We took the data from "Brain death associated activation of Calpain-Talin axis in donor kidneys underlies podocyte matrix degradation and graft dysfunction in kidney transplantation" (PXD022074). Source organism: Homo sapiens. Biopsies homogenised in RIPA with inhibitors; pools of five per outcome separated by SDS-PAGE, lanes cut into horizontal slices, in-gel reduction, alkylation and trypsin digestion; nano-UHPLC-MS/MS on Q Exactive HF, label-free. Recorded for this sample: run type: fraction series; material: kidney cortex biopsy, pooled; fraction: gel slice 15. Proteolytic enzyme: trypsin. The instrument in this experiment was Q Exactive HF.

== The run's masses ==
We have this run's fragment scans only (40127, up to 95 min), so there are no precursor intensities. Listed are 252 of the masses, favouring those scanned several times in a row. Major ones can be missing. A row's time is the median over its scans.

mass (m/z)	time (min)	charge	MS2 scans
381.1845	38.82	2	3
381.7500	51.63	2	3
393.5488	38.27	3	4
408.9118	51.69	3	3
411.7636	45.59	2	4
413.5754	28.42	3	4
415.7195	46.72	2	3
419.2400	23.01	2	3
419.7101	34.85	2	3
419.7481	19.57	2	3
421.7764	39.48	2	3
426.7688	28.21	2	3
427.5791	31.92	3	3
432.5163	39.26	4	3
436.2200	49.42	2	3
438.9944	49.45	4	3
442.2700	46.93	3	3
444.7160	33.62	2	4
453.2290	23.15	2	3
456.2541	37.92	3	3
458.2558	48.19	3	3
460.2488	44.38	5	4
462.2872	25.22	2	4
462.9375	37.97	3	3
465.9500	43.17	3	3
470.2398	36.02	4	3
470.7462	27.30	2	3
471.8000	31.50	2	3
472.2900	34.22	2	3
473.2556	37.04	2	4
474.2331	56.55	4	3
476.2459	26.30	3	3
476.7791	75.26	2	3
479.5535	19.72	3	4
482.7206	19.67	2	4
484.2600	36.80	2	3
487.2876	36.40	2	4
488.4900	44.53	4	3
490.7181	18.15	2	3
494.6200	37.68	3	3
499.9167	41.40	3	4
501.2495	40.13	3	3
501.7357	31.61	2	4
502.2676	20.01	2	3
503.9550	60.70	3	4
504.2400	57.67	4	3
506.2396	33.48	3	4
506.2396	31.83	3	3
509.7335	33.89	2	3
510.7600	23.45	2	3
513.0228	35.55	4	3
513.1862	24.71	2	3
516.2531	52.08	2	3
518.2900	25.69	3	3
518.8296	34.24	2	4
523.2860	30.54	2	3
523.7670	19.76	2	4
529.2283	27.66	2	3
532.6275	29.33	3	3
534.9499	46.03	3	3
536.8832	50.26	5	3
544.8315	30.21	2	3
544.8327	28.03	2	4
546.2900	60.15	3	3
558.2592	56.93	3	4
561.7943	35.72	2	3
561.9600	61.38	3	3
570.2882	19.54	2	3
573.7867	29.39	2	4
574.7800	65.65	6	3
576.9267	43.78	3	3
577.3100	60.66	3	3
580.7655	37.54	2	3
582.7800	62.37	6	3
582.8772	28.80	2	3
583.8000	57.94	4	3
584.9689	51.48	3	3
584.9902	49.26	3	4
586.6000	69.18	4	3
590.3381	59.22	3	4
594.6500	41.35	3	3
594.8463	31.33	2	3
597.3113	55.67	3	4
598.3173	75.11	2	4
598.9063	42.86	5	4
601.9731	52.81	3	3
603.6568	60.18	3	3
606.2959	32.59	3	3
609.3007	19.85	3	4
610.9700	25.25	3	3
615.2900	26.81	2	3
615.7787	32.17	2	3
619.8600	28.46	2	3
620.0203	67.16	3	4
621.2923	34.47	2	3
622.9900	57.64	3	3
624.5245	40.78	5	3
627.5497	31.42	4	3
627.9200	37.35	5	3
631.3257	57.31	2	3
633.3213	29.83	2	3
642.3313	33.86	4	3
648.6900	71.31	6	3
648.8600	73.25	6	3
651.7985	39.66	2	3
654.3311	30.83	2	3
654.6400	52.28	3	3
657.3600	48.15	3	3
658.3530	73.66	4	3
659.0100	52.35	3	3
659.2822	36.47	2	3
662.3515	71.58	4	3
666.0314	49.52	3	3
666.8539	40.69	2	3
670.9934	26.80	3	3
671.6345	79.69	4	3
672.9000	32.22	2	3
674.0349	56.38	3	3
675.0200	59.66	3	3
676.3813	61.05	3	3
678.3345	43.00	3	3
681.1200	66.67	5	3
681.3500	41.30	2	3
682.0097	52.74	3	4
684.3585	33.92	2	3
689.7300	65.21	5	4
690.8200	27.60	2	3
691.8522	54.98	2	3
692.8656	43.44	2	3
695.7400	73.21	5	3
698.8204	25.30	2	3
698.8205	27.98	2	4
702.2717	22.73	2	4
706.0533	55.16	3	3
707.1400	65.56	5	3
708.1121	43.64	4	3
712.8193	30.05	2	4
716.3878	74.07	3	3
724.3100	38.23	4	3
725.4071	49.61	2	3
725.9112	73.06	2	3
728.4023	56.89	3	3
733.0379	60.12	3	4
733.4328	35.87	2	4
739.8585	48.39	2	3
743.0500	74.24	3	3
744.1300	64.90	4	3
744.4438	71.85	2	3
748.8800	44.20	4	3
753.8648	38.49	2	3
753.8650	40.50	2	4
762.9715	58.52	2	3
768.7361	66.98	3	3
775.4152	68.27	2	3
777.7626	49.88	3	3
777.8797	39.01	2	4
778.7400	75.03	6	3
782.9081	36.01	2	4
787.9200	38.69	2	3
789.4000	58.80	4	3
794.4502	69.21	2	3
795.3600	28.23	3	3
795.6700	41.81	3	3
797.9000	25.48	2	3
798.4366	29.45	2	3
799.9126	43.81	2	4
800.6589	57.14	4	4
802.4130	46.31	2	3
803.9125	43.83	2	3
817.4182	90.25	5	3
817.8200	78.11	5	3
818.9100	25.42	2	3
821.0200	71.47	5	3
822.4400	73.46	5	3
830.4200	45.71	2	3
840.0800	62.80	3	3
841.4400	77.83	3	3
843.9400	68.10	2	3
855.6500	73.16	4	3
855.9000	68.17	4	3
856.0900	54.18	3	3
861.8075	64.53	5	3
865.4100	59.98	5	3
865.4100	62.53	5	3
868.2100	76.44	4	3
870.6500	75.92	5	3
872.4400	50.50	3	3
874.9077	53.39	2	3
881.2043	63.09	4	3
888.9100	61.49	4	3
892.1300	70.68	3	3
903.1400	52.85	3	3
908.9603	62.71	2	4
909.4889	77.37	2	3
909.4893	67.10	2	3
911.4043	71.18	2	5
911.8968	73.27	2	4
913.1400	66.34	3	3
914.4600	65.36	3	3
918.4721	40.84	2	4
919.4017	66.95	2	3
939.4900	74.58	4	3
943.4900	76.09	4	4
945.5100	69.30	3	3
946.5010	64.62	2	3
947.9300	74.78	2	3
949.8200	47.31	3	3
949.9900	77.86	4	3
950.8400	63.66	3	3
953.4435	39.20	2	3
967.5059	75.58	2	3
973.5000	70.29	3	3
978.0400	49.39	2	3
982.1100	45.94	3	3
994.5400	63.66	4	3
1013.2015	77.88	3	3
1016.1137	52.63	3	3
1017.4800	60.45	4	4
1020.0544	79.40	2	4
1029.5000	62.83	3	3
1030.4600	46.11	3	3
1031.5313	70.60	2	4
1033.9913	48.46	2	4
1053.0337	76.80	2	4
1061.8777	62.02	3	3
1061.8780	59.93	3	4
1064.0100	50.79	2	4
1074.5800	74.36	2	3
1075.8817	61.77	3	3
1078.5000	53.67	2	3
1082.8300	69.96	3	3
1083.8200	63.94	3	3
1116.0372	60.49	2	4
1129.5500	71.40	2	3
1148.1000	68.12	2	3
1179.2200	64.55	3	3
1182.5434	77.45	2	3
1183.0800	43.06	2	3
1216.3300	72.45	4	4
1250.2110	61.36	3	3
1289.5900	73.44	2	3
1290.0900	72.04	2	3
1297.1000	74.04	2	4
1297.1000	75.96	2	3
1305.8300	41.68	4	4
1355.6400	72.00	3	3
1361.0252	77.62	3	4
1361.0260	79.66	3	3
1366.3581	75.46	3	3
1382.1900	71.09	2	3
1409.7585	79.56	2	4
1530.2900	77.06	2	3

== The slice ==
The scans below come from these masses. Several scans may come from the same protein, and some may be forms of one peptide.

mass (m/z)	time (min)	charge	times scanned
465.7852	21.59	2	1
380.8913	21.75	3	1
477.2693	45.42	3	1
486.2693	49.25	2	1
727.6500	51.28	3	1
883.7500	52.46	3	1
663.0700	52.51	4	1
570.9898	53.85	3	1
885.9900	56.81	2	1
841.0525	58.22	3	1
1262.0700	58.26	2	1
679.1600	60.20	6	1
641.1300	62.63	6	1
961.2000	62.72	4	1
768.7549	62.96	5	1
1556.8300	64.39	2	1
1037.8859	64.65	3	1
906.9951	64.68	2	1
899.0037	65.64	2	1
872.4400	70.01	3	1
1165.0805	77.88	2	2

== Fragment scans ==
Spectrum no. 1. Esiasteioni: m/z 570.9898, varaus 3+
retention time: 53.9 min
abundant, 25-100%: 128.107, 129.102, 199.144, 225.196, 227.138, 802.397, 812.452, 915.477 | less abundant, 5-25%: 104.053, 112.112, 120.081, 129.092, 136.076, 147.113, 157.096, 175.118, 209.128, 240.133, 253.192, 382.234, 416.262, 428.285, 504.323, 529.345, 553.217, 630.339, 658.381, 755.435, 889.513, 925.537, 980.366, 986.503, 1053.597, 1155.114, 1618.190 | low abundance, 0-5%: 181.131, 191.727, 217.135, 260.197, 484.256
Peak identities: y1 +R (175.12); y3 +LQ (416.26); y4 +I (529.35); y5 +E (658.38); y6 +P (755.44); y7 +G (812.45); y8 +L (925.54); b2 +GV (157.10); b10 (1053.60); a2 (129.10); immonium M (104.05)
Leading candidate: GVMEKLQLGPEILQR (99%)
Protein: Alpha-methylacyl-CoA racemase (AMACR, Q9UHK6)

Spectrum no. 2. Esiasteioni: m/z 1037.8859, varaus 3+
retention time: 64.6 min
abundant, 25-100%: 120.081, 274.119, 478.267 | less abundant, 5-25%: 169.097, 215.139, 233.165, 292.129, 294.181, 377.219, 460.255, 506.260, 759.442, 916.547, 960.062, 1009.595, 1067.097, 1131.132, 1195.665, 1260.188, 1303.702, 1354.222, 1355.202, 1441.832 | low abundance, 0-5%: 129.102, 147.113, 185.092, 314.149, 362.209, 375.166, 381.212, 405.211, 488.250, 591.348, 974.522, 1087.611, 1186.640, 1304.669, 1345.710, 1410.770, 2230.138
Peak identities: y1 +K (147.11); y2 +F (294.18); y3 +S (381.21); y4 +P (478.27); y5 +I (591.35); y7 +PA (759.44); y9 +NT (974.52); y10 +L (1087.61); y17++ (916.55); y18++ +S (960.06); y19++ +V (1009.60); y20++ +D (1067.10); y21++ +Q (1131.13); y22++ +E (1195.67); y23++ +E (1260.19); y24++ +S (1303.70); y25++ +T (1354.22); y26++ +I (1410.77); b3 +GSF (292.13); b4 +I (405.21); b5 +T (506.26); y1-H2O (129.10); y4-H2O (460.26); y22-H2O++ (1186.64); y25-NH3++ (1345.71); b3-H2O (274.12); b5-H2O (488.25); a4 (377.22); int PA (169.10); int SP (185.09); int IT (215.14); int FIT (362.21); immonium F (120.08)
Leading candidate: GSFITSEEQDVSPRPAPLLLNTPAIPSFK (99%)
Protein: Alpha-methylacyl-CoA racemase (AMACR, Q9UHK6)

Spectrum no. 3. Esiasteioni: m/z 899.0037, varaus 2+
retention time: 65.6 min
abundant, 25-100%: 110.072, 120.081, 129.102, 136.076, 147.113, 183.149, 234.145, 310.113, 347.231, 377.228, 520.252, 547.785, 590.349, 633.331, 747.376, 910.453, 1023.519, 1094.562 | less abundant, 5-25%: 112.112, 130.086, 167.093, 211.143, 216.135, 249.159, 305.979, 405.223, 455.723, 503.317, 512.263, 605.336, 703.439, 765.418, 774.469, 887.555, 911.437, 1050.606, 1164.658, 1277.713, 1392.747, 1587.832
Peak identities: y1 +K (147.11); y2 +S (234.15); y3 +L (347.23); y5 +GV (503.32); y6 +S (590.35); y7 +L (703.44); y8 +A (774.47); y9 +L (887.56); y10 +Y (1050.61); y11 +N (1164.66); y13 +DI (1392.75); y14++ +H (765.42); b2 +(+26.02)-LA (211.14); b4 +GH (405.22); b5 +D (520.25); b6 +I (633.33); b7 +N (747.38); b8 +Y (910.45); b8++ (455.72); b9 +L (1023.52); b9++ (512.26); b10 +A (1094.56); b10++ (547.79); y1-H2O (129.10); y1-NH3 (130.09); y2-H2O (216.14); a1 (112.11); a2 (183.15); a4 (377.23); a6 (605.34); int GHD (310.11); immonium H (110.07); immonium Y (136.08)
Leading candidate: (+26.02)-LAGHDINYLALSGVLSK (85%)
Protein: Alpha-methylacyl-CoA racemase (AMACR, Q9UHK6)

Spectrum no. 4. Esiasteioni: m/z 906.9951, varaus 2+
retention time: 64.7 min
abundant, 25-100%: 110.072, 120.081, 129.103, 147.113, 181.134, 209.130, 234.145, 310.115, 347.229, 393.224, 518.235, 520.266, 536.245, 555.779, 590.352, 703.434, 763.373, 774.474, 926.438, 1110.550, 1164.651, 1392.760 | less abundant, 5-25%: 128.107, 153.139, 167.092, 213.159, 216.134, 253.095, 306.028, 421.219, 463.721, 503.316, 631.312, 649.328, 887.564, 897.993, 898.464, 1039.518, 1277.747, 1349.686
Relative to scan 3, the neutral mass is about 15.98 Da heavier. The peaks in common include that scan's y3, y5, y6, y7, y8, y9, y11 and y13. Shifted by that mass, divided by the ion's charge: scan 3's b5 to 536.25, b6 to 649.33, b7 to 763.37, b8 to 926.44, b8++ to 463.72.
Peak identities: y1 +K (147.11); y2 +S (234.15); y3 +L (347.23); y5 +GV (503.32); y6 +S (590.35); y7 +L (703.43); y8 +A (774.47); y9 +L (887.56); y11 +NY (1164.65); y12 +I (1277.75); y13 +D (1392.76); b4 (421.22); b5 +D (536.25); b6 +I (649.33); b7 +N (763.37); b8 +Y (926.44); b8++ (463.72); b9 +L (1039.52); b9++ (520.27); b10 +A (1110.55); b10++ (555.78); y1-H2O (129.10); y2-H2O (216.13); b2-H2O (209.13); b5-H2O (518.24); b6-H2O (631.31); b13-H2O (1349.69); a1 (128.11); a4 (393.22); precursor-H2O++ (897.99); int VL (213.16); int HD (253.10); int GHD (310.12); immonium H (110.07)
Leading candidate: (+42.01)-LAGHDINYLALSGVLSK (75%)
Protein: Alpha-methylacyl-CoA racemase (AMACR, Q9UHK6), if the peptide is right

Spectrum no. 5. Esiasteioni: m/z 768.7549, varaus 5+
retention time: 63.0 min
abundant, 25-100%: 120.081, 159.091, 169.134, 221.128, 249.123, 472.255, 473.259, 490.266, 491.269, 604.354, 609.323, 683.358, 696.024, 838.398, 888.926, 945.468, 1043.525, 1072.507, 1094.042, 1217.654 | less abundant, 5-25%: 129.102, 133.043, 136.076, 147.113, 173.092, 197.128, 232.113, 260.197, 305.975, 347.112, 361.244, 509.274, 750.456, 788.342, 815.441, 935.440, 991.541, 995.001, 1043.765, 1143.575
Peak identities: y5 (683.36); y7 +HD (935.44); y8 +H (1072.51); y13++ (838.40); y14++ +T (888.93); y15++ +L (945.47); y16++ +V (995.00); y17++ +P (1043.53); y17+++ (696.02); y18++ +T (1094.04); y19++ +V (1143.58); b6 (788.34); a2 (173.09); int PV-CO (169.13); int PV (197.13); int TF-CO (221.13); int TF (249.12); int VVHH (473.26); immonium F (120.08); immonium C(cam) (133.04); immonium W (159.09)
Leading candidate: AEWC(+57.02)QIFDGTDAC(+57.02)VTPVLTFEEVVHHDHNKER (90%)
Protein: Alpha-methylacyl-CoA racemase (AMACR, Q9UHK6)

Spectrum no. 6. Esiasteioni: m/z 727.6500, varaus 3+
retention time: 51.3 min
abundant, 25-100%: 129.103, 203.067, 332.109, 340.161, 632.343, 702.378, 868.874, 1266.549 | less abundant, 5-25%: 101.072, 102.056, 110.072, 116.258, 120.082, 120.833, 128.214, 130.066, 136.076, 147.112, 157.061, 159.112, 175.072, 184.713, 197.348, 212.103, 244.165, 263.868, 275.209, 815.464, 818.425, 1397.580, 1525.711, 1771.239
Peak identities: y1 +K (147.11); y2 +K (275.21); y5 +PEM (632.34); y6 +W (818.43); y10 (1266.55); y11 +M (1397.58); y14++ +PNQ (868.87); b2 +SD (203.07); b3 +E (332.11); y1-H2O (129.10); a2 (175.07); int PN (212.10); int PNQ (340.16); immonium Q (101.07); immonium E (102.06)
Leading candidate: SDELPNQMSMDDWPEMKK (99%)
Protein: Alpha-methylacyl-CoA racemase (AMACR, Q9UHK6)

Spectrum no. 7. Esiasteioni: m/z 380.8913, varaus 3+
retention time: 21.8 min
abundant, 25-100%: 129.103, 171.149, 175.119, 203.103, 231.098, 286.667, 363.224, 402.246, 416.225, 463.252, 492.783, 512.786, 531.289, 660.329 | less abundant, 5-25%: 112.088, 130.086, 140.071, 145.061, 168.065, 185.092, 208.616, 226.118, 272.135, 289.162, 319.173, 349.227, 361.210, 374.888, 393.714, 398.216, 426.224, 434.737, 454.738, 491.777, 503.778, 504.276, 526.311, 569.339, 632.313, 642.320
Peak identities: y1 +R (175.12); y3 +GS (319.17); y4 +P (416.23); y4++ (208.62); y5++ +R (286.67); y7++ +VD (393.71); b5 (569.34); b6++ +R (363.22); y4-H2O (398.22); y8-NH3++ (463.25); y9-NH3++ (512.79); a2 (171.15); precursor-H2O+++ (374.89); immonium R-NH3 (112.09)
Leading candidate: VVRVDRPGSR (99%)
Protein: Alpha-methylacyl-CoA racemase (AMACR, Q9UHK6)

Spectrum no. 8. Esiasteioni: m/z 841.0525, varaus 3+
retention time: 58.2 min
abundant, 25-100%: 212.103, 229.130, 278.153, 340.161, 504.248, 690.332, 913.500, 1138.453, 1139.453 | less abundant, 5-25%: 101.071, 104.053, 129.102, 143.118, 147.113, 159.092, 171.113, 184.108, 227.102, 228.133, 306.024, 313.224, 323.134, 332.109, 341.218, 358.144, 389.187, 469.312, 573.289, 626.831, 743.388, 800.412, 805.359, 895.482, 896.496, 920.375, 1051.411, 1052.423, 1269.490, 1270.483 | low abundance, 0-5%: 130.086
Peak identities: y1 +K (147.11); y2 +M (278.15); y4 +PE (504.25); y5 +W (690.33); y6 +D (805.36); y7 +D (920.38); y8 +M (1051.41); y9 +S (1138.45); y10 +M (1269.49); b2 +GL (171.11); b3 +G (228.13); b4 +L (341.22); b5 +K (469.31); b8 +SDE (800.41); b9 +L (913.50); b12++ +PNQ (626.83); y1-H2O (129.10); y1-NH3 (130.09); y3-H2O (389.19); b9-H2O (895.48); a2 (143.12); a4 (313.22); int PN-CO (184.11); int PN (212.10); int PE (227.10); int SDE (332.11); int PNQ (340.16); int PEM (358.14); immonium Q (101.07); immonium M (104.05); immonium W (159.09); y9 13C (1139.45); y10 13C (1270.48)
Leading candidate: GLGLKSDELPNQMSMDDWPEMK (99%)
Protein: Alpha-methylacyl-CoA racemase (AMACR, Q9UHK6)

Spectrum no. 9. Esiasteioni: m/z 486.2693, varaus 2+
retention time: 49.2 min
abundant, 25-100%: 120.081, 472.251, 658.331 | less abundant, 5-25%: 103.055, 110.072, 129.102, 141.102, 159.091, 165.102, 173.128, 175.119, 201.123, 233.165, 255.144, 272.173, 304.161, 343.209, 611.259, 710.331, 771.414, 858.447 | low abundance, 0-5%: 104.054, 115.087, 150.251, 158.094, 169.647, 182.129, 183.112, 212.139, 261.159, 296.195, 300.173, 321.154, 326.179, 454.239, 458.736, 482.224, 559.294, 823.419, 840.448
Peak identities: y1 +R (175.12); y2 +P (272.17); y3 +A (343.21); y4 +E (472.25); y5 +W (658.33); y6 +L (771.41); y7 +S (858.45); b2 +LS (201.12); y1-NH3 (158.09); y2-NH3 (255.14); y3-NH3 (326.18); y4-H2O (454.24); y5-NH3++ (321.15); b2-H2O (183.11); b3-H2O (296.20); a2 (173.13); int LW (300.17); immonium W (159.09)
Leading candidate: LSLWEAPR (99%)
Protein: Alpha-methylacyl-CoA racemase (AMACR, Q9UHK6)

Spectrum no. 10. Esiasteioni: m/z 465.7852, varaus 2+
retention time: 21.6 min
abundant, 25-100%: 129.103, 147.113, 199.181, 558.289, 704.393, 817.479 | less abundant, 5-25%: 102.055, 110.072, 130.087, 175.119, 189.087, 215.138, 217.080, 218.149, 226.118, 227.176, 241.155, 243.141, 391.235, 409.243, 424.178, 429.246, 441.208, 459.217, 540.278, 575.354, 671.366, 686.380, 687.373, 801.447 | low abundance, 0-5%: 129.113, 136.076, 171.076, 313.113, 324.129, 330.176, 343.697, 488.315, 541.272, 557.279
Peak identities: y1 +K (147.11); y4 +NKV (488.32); y5 +S (575.35); y6 +E (704.39); y7 +I (817.48); y7++ (409.24); b2 +II (227.18); y1-H2O (129.10); y1-NH3 (130.09); y6-H2O (686.38); y6-NH3 (687.37); y6-H2O++ (343.70); a2 (199.18); int ES-CO (189.09); int ES (217.08); int SNK (330.18); int SNKV (429.25); int ESNK (459.22); immonium E (102.06)
Leading candidate: IIESNKVK (99%)
Protein: Alpha-methylacyl-CoA racemase (AMACR, Q9UHK6)

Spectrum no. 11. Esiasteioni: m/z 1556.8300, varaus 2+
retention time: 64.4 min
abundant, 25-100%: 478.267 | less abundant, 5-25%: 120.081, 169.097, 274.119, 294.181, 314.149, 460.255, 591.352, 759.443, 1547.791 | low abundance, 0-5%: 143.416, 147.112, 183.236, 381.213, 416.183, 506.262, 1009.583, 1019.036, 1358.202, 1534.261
Peak identities: y1 +K (147.11); y2 +F (294.18); y3 +S (381.21); y4 +P (478.27); y5 +I (591.35); y7 +PA (759.44); y19++ (1009.58); b5 (506.26); y4-H2O (460.26); b3-H2O (274.12); precursor-NH3++ (1547.79); int PA (169.10); immonium F (120.08)
Leading candidate: GSFITSEEQDVSPRPAPLLLNTPAIPSFK isolated at M+1 (85%)
Protein: Alpha-methylacyl-CoA racemase (AMACR, Q9UHK6)

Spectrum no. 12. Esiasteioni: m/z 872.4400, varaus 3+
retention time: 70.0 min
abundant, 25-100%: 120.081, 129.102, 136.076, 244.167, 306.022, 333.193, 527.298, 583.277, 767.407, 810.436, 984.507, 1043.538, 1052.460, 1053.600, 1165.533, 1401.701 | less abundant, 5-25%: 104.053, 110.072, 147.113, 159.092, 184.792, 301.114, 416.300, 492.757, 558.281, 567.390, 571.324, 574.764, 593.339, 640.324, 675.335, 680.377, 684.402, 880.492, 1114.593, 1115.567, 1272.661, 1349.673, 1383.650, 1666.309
Peak identities: y1 +K (147.11); y2 +W (333.19); y4 +FL (593.34); y5 +S (680.38); y6 +S (767.41); y7 +L (880.49); y8 +Y (1043.54); y9 +A (1114.59); y11 +GT (1272.66); y12 +E (1401.70); b6 (571.32); b7 +I (684.40); b10 +DAN (984.51); b10++ (492.76); b11 +M (1115.57); b11++ (558.28); y1-H2O (129.10); b14-NH3 (1383.65); int DAN (301.11); immonium M (104.05); immonium F (120.08); immonium Y (136.08); immonium W (159.09)
Leading candidate: TGKGQVIDANMVEGTAYLSSFLWK (90%)
Protein: Alpha-methylacyl-CoA racemase (AMACR, Q9UHK6)

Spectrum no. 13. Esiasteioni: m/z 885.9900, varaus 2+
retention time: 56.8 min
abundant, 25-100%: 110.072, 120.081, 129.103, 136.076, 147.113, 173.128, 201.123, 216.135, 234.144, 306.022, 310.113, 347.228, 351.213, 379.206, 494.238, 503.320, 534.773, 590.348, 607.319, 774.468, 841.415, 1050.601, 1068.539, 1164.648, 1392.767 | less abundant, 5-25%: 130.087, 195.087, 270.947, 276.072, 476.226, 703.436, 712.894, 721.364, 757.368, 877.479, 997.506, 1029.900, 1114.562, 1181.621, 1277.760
Relative to scan 3, the neutral mass is about 26.03 Da lighter. Shared peaks include scan 3's y3, y5, y6, y7, y8, y10, y11 and y13. Moved by the same mass, divided by the ion's charge: that scan's b6 to 607.32, b7 to 721.36, b9 to 997.51, b10 to 1068.54, b10++ to 534.77.
Peak identities: y1 +K (147.11); y2 +S (234.14); y3 +L (347.23); y5 +GV (503.32); y6 +S (590.35); y7 +L (703.44); y8 +A (774.47); y10 +YL (1050.60); y11 +N (1164.65); y12 +I (1277.76); y13 +D (1392.77); b4 (379.21); b5 +D (494.24); b6 +I (607.32); b7 +N (721.36); b9 +YL (997.51); b10 +A (1068.54); b10++ (534.77); b11 +L (1181.62); b14++ +SGV (712.89); y1-H2O (129.10); y1-NH3 (130.09); y2-H2O (216.14); b5-H2O (476.23); a4 (351.21); precursor-NH3++ (877.48); int LS-CO (173.13); int GH (195.09); int LS (201.12); int GHD (310.11); immonium H (110.07); immonium Y (136.08)
Leading candidate: LAGHDINYLALSGVLSK (99%)
Protein: Alpha-methylacyl-CoA racemase (AMACR, Q9UHK6)

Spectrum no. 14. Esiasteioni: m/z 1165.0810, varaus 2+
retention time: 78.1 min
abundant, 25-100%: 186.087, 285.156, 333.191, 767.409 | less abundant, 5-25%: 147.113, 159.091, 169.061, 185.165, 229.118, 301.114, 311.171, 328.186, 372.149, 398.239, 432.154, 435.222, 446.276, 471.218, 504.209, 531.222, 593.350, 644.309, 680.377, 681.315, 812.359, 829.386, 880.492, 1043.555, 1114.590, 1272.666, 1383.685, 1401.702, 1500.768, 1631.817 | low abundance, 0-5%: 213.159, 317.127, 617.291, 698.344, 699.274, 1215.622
Compared with scan 12, this peptide measures about 286.15 Da lighter. Shared peaks include scan 12's y4, y5, y6, y7, y8, y9, y11 and y12. Moved by the same mass: scan 12's b10 to 698.34 (b7 here).
Peak identities: y1 +K (147.11); y2 +W (333.19); y3 +L (446.28); y4 +F (593.35); y5 +S (680.38); y6 +S (767.41); y7 +L (880.49); y8 +Y (1043.56); y9 +A (1114.59); y11 +GT (1272.67); y12 +E (1401.70); y13 +V (1500.77); y14 +M (1631.82); b2 +GQ (186.09); b3 +V (285.16); b4 +I (398.24); b7 +DAN (698.34); b8 +M (829.39); y12-H2O (1383.69); b2-NH3 (169.06); b7-NH3 (681.32); b8-NH3 (812.36); int VI-CO (185.17); int VI (213.16); int ID (229.12); int DAN (301.11); int ANM (317.13); int VID (328.19); int DANM (432.15); int AYLS (435.22); immonium W (159.09)
Leading candidate: GQVIDANMVEGTAYLSSFLWK (99%)
Protein: Alpha-methylacyl-CoA racemase (AMACR, Q9UHK6)

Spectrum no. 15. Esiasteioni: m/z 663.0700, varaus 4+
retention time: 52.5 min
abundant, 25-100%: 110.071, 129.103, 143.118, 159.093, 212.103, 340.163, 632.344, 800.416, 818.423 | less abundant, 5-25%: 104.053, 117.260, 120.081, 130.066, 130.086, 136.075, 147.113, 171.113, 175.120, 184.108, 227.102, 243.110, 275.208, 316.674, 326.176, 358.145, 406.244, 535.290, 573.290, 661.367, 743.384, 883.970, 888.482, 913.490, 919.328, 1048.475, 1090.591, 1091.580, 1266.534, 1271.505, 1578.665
Against scan 8, this peptide measures about 128.12 Da heavier. Shared peaks include scan 8's b2, b8, b9 and y1. Shifted by that mass: that scan's y7 to 1048.48 (y8 here).
Peak identities: y1 +K (147.11); y2 +K (275.21); y3 +M (406.24); y4 +E (535.29); y5 +P (632.34); y5++ (316.67); y6 +W (818.42); y8 +DD (1048.48); y10 +SM (1266.53); b2 +GL (171.11); b8 (800.42); b9 +L (913.49); y1-H2O (129.10); y1-NH3 (130.09); a2 (143.12); int PN-CO (184.11); int PN (212.10); int PE (227.10); int NQ (243.11); int PNQ (340.16); int PEM (358.15); immonium M (104.05); immonium W (159.09)
Leading candidate: GLGLKSDELPNQMSMDDWPEMKK (90%)
Protein: Alpha-methylacyl-CoA racemase (AMACR, Q9UHK6)

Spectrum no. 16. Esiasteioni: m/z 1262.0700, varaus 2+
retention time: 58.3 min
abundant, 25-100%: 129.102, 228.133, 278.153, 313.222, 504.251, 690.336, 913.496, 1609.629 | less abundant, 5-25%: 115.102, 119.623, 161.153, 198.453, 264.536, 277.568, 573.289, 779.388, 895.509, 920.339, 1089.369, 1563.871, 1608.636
Peak identities: y2 +MK (278.15); y4 +PE (504.25); y5 +W (690.34); y13 (1609.63); b3 +GLG (228.13); b9 (913.50); y1-H2O (129.10)
Leading candidate: GLGLKSDELPN(+0.98)QMSMDDWPEMK isolated at M+1 (40%); alternatively GLGLKSDELPNQ(+0.98)MSMDDWPEMK isolated at M+1 (10%); alternatively GLGLKSDELPNQMSMDDWPEMK isolated at M+2 (5%)
Either deamidation, or the instrument picked a heavier isotope.
Protein: Alpha-methylacyl-CoA racemase (AMACR, Q9UHK6), if the peptide is right

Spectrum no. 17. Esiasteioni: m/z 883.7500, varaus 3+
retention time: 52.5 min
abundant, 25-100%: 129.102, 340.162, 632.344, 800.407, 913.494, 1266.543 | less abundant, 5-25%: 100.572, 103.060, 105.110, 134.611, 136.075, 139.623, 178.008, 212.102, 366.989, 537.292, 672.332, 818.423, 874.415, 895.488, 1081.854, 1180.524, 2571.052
The same neutral mass as scan 15, at another charge and at about the same time. Recurring here: that scan's b8, b9, y5, y6 and y10.
Peak identities: y5 (632.34); y6 +W (818.42); y10 (1266.54); b8 (800.41); b9 +L (913.49); y1-H2O (129.10); b9-H2O (895.49); int PN (212.10); int PNQ (340.16)
Leading candidate: GLGLKSDELPNQMSMDDWPEMKK (60%)
Protein: Alpha-methylacyl-CoA racemase (AMACR, Q9UHK6), if the peptide is right

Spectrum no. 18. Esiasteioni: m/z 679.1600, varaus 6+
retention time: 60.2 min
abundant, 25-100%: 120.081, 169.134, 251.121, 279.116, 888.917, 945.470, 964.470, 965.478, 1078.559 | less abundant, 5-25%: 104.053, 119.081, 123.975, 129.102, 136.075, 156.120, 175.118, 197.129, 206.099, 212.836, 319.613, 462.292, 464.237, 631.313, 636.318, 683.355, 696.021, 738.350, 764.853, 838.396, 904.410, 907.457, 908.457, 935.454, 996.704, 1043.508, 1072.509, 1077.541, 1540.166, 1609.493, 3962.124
Peak identities: y1 +R (175.12); y5 (683.36); y7 +HD (935.45); y8 +H (1072.51); y12++ (764.85); y13++ +F (838.40); y14++ +T (888.92); y15++ +L (945.47); y17++ +PV (1043.51); y17+++ (696.02); b7 (904.41); immonium F (120.08)
Leading candidate: TKAEWC(+57.02)QIFDGTDAC(+57.02)VTPVLTFEEVVHHDHNKER isolated at M+1 (90%)
Protein: Alpha-methylacyl-CoA racemase (AMACR, Q9UHK6)

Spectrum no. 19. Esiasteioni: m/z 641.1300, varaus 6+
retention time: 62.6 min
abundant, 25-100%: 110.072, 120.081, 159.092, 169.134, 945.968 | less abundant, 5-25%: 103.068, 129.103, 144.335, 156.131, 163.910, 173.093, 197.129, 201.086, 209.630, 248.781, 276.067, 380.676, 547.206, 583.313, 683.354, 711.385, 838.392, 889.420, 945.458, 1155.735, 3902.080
Peak identities: y5 (683.35); y13++ (838.39); y15++ +LT (945.46); b2 +AE (201.09); a2 (173.09); int PV (197.13); immonium H (110.07); immonium F (120.08); immonium W (159.09); y15++ 13C (945.97)
Leading candidate: AEWC(+57.02)QIFDGTDAC(+57.02)VTPVLTFEEVVHHDHNKER isolated at M+2 (50%); alternatively AEWC(+57.02)Q(+0.98)IFDGTDAC(+57.02)VTPVLTFEEVVHHDHNKER isolated at M+1 (10%)
Either deamidation, or the instrument picked a heavier isotope.
Protein: Alpha-methylacyl-CoA racemase (AMACR, Q9UHK6), if the peptide is right

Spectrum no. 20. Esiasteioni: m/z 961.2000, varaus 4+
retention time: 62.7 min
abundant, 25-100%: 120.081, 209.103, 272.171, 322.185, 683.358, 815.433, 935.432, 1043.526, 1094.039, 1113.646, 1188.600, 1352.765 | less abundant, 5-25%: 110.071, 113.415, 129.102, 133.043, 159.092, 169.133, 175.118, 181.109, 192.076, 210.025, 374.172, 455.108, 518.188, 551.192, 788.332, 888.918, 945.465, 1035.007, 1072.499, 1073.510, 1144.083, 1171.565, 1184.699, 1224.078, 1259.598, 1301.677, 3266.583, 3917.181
Peak identities: y1 +R (175.12); y5 (683.36); y7 +HD (935.43); y8 +H (1072.50); y9 +V (1171.57); y14++ (888.92); y15++ +L (945.47); y17++ +PV (1043.53); y18++ +T (1094.04); b6 (788.33); y17-NH3++ (1035.01); immonium H (110.07); immonium F (120.08); immonium C(cam) (133.04); immonium W (159.09); y8 13C (1073.51)
Leading candidate: AEWC(+57.02)QIFDGTDAC(+57.02)VTPVLTFEEVVHHDHNKER isolated at M+2 (90%)
Protein: Alpha-methylacyl-CoA racemase (AMACR, Q9UHK6)

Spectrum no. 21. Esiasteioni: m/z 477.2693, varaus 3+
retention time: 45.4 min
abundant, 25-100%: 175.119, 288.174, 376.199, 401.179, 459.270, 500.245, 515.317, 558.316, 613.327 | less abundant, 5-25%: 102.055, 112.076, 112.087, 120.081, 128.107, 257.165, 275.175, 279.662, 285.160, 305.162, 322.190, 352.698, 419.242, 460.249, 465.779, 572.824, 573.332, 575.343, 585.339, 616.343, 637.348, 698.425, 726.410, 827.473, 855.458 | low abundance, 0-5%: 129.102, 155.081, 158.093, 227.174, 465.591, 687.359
Peak identities: y1 +R (175.12); y4 +PFR (575.34); y4++ (288.17); y5++ +E (352.70); y7++ +LL (465.78); y8++ +V (515.32); y9++ +D (572.82); y10++ +S (616.34); b3 +(+42.01)-RSD (401.18); b4 +V (500.25); b5 +L (613.33); b6 +L (726.41); b7 +E (855.46); y1-NH3 (158.09); y4-NH3 (558.32); y4-NH3++ (279.66); y5-NH3 (687.36); a5 (585.34); a6 (698.43); int LL (227.17); immonium E (102.06); immonium R-NH3 (112.09); immonium F (120.08)
Leading candidate: (+42.01)-RSDVLLEPFRR (70%)
Protein: Alpha-methylacyl-CoA racemase (AMACR, Q9UHK6), if the peptide is right

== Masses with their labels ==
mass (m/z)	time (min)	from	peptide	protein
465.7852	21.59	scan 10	IIESNKVK	AMACR
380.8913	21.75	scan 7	VVRVDRPGSR	AMACR
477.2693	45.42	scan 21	(+42.01)-RSDVLLEPFRR (uncertain)	AMACR, if the peptide is right
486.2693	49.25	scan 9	LSLWEAPR	AMACR
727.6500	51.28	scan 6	SDELPNQMSMDDWPEMKK	AMACR
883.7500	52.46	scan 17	GLGLKSDELPNQMSMDDWPEMKK (uncertain)	AMACR, if the peptide is right
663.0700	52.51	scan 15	GLGLKSDELPNQMSMDDWPEMKK	AMACR
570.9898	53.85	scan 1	GVMEKLQLGPEILQR	AMACR
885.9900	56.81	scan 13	LAGHDINYLALSGVLSK	AMACR
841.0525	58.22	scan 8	GLGLKSDELPNQMSMDDWPEMK	AMACR
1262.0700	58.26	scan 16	GLGLKSDELPN(+0.98)QMSMDDWPEMK isolated at M+1 (only a guess)	AMACR, if the peptide is right
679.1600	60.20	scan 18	TKAEWC(+57.02)QIFDGTDAC(+57.02)VTPVLTFEEVVHHDHNKER isolated at M+1	AMACR
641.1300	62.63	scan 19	AEWC(+57.02)QIFDGTDAC(+57.02)VTPVLTFEEVVHHDHNKER isolated at M+2 (only a guess)	AMACR, if the peptide is right
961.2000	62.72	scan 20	AEWC(+57.02)QIFDGTDAC(+57.02)VTPVLTFEEVVHHDHNKER isolated at M+2	AMACR
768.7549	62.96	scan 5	AEWC(+57.02)QIFDGTDAC(+57.02)VTPVLTFEEVVHHDHNKER	AMACR
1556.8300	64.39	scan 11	GSFITSEEQDVSPRPAPLLLNTPAIPSFK isolated at M+1	AMACR
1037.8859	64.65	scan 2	GSFITSEEQDVSPRPAPLLLNTPAIPSFK	AMACR
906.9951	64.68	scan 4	(+42.01)-LAGHDINYLALSGVLSK (uncertain)	AMACR, if the peptide is right
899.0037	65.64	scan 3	(+26.02)-LAGHDINYLALSGVLSK	AMACR
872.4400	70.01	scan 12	TGKGQVIDANMVEGTAYLSSFLWK	AMACR
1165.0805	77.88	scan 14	GQVIDANMVEGTAYLSSFLWK	AMACR

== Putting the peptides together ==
- Scans 1, 2, 3, 5, 6, 7, 8, 9, 10, 11, 12, 13, 14, 15, 18 and 20: 13 peptides of Alpha-methylacyl-CoA racemase (AMACR, Q9UHK6). These scans cover residues 31-40, 83-97, 119-135, 174-197, 201-208, 247-269, 279-341 and 372-379 of its 382 residues. Scans 4, 16, 17, 19 and 21 may belong here too.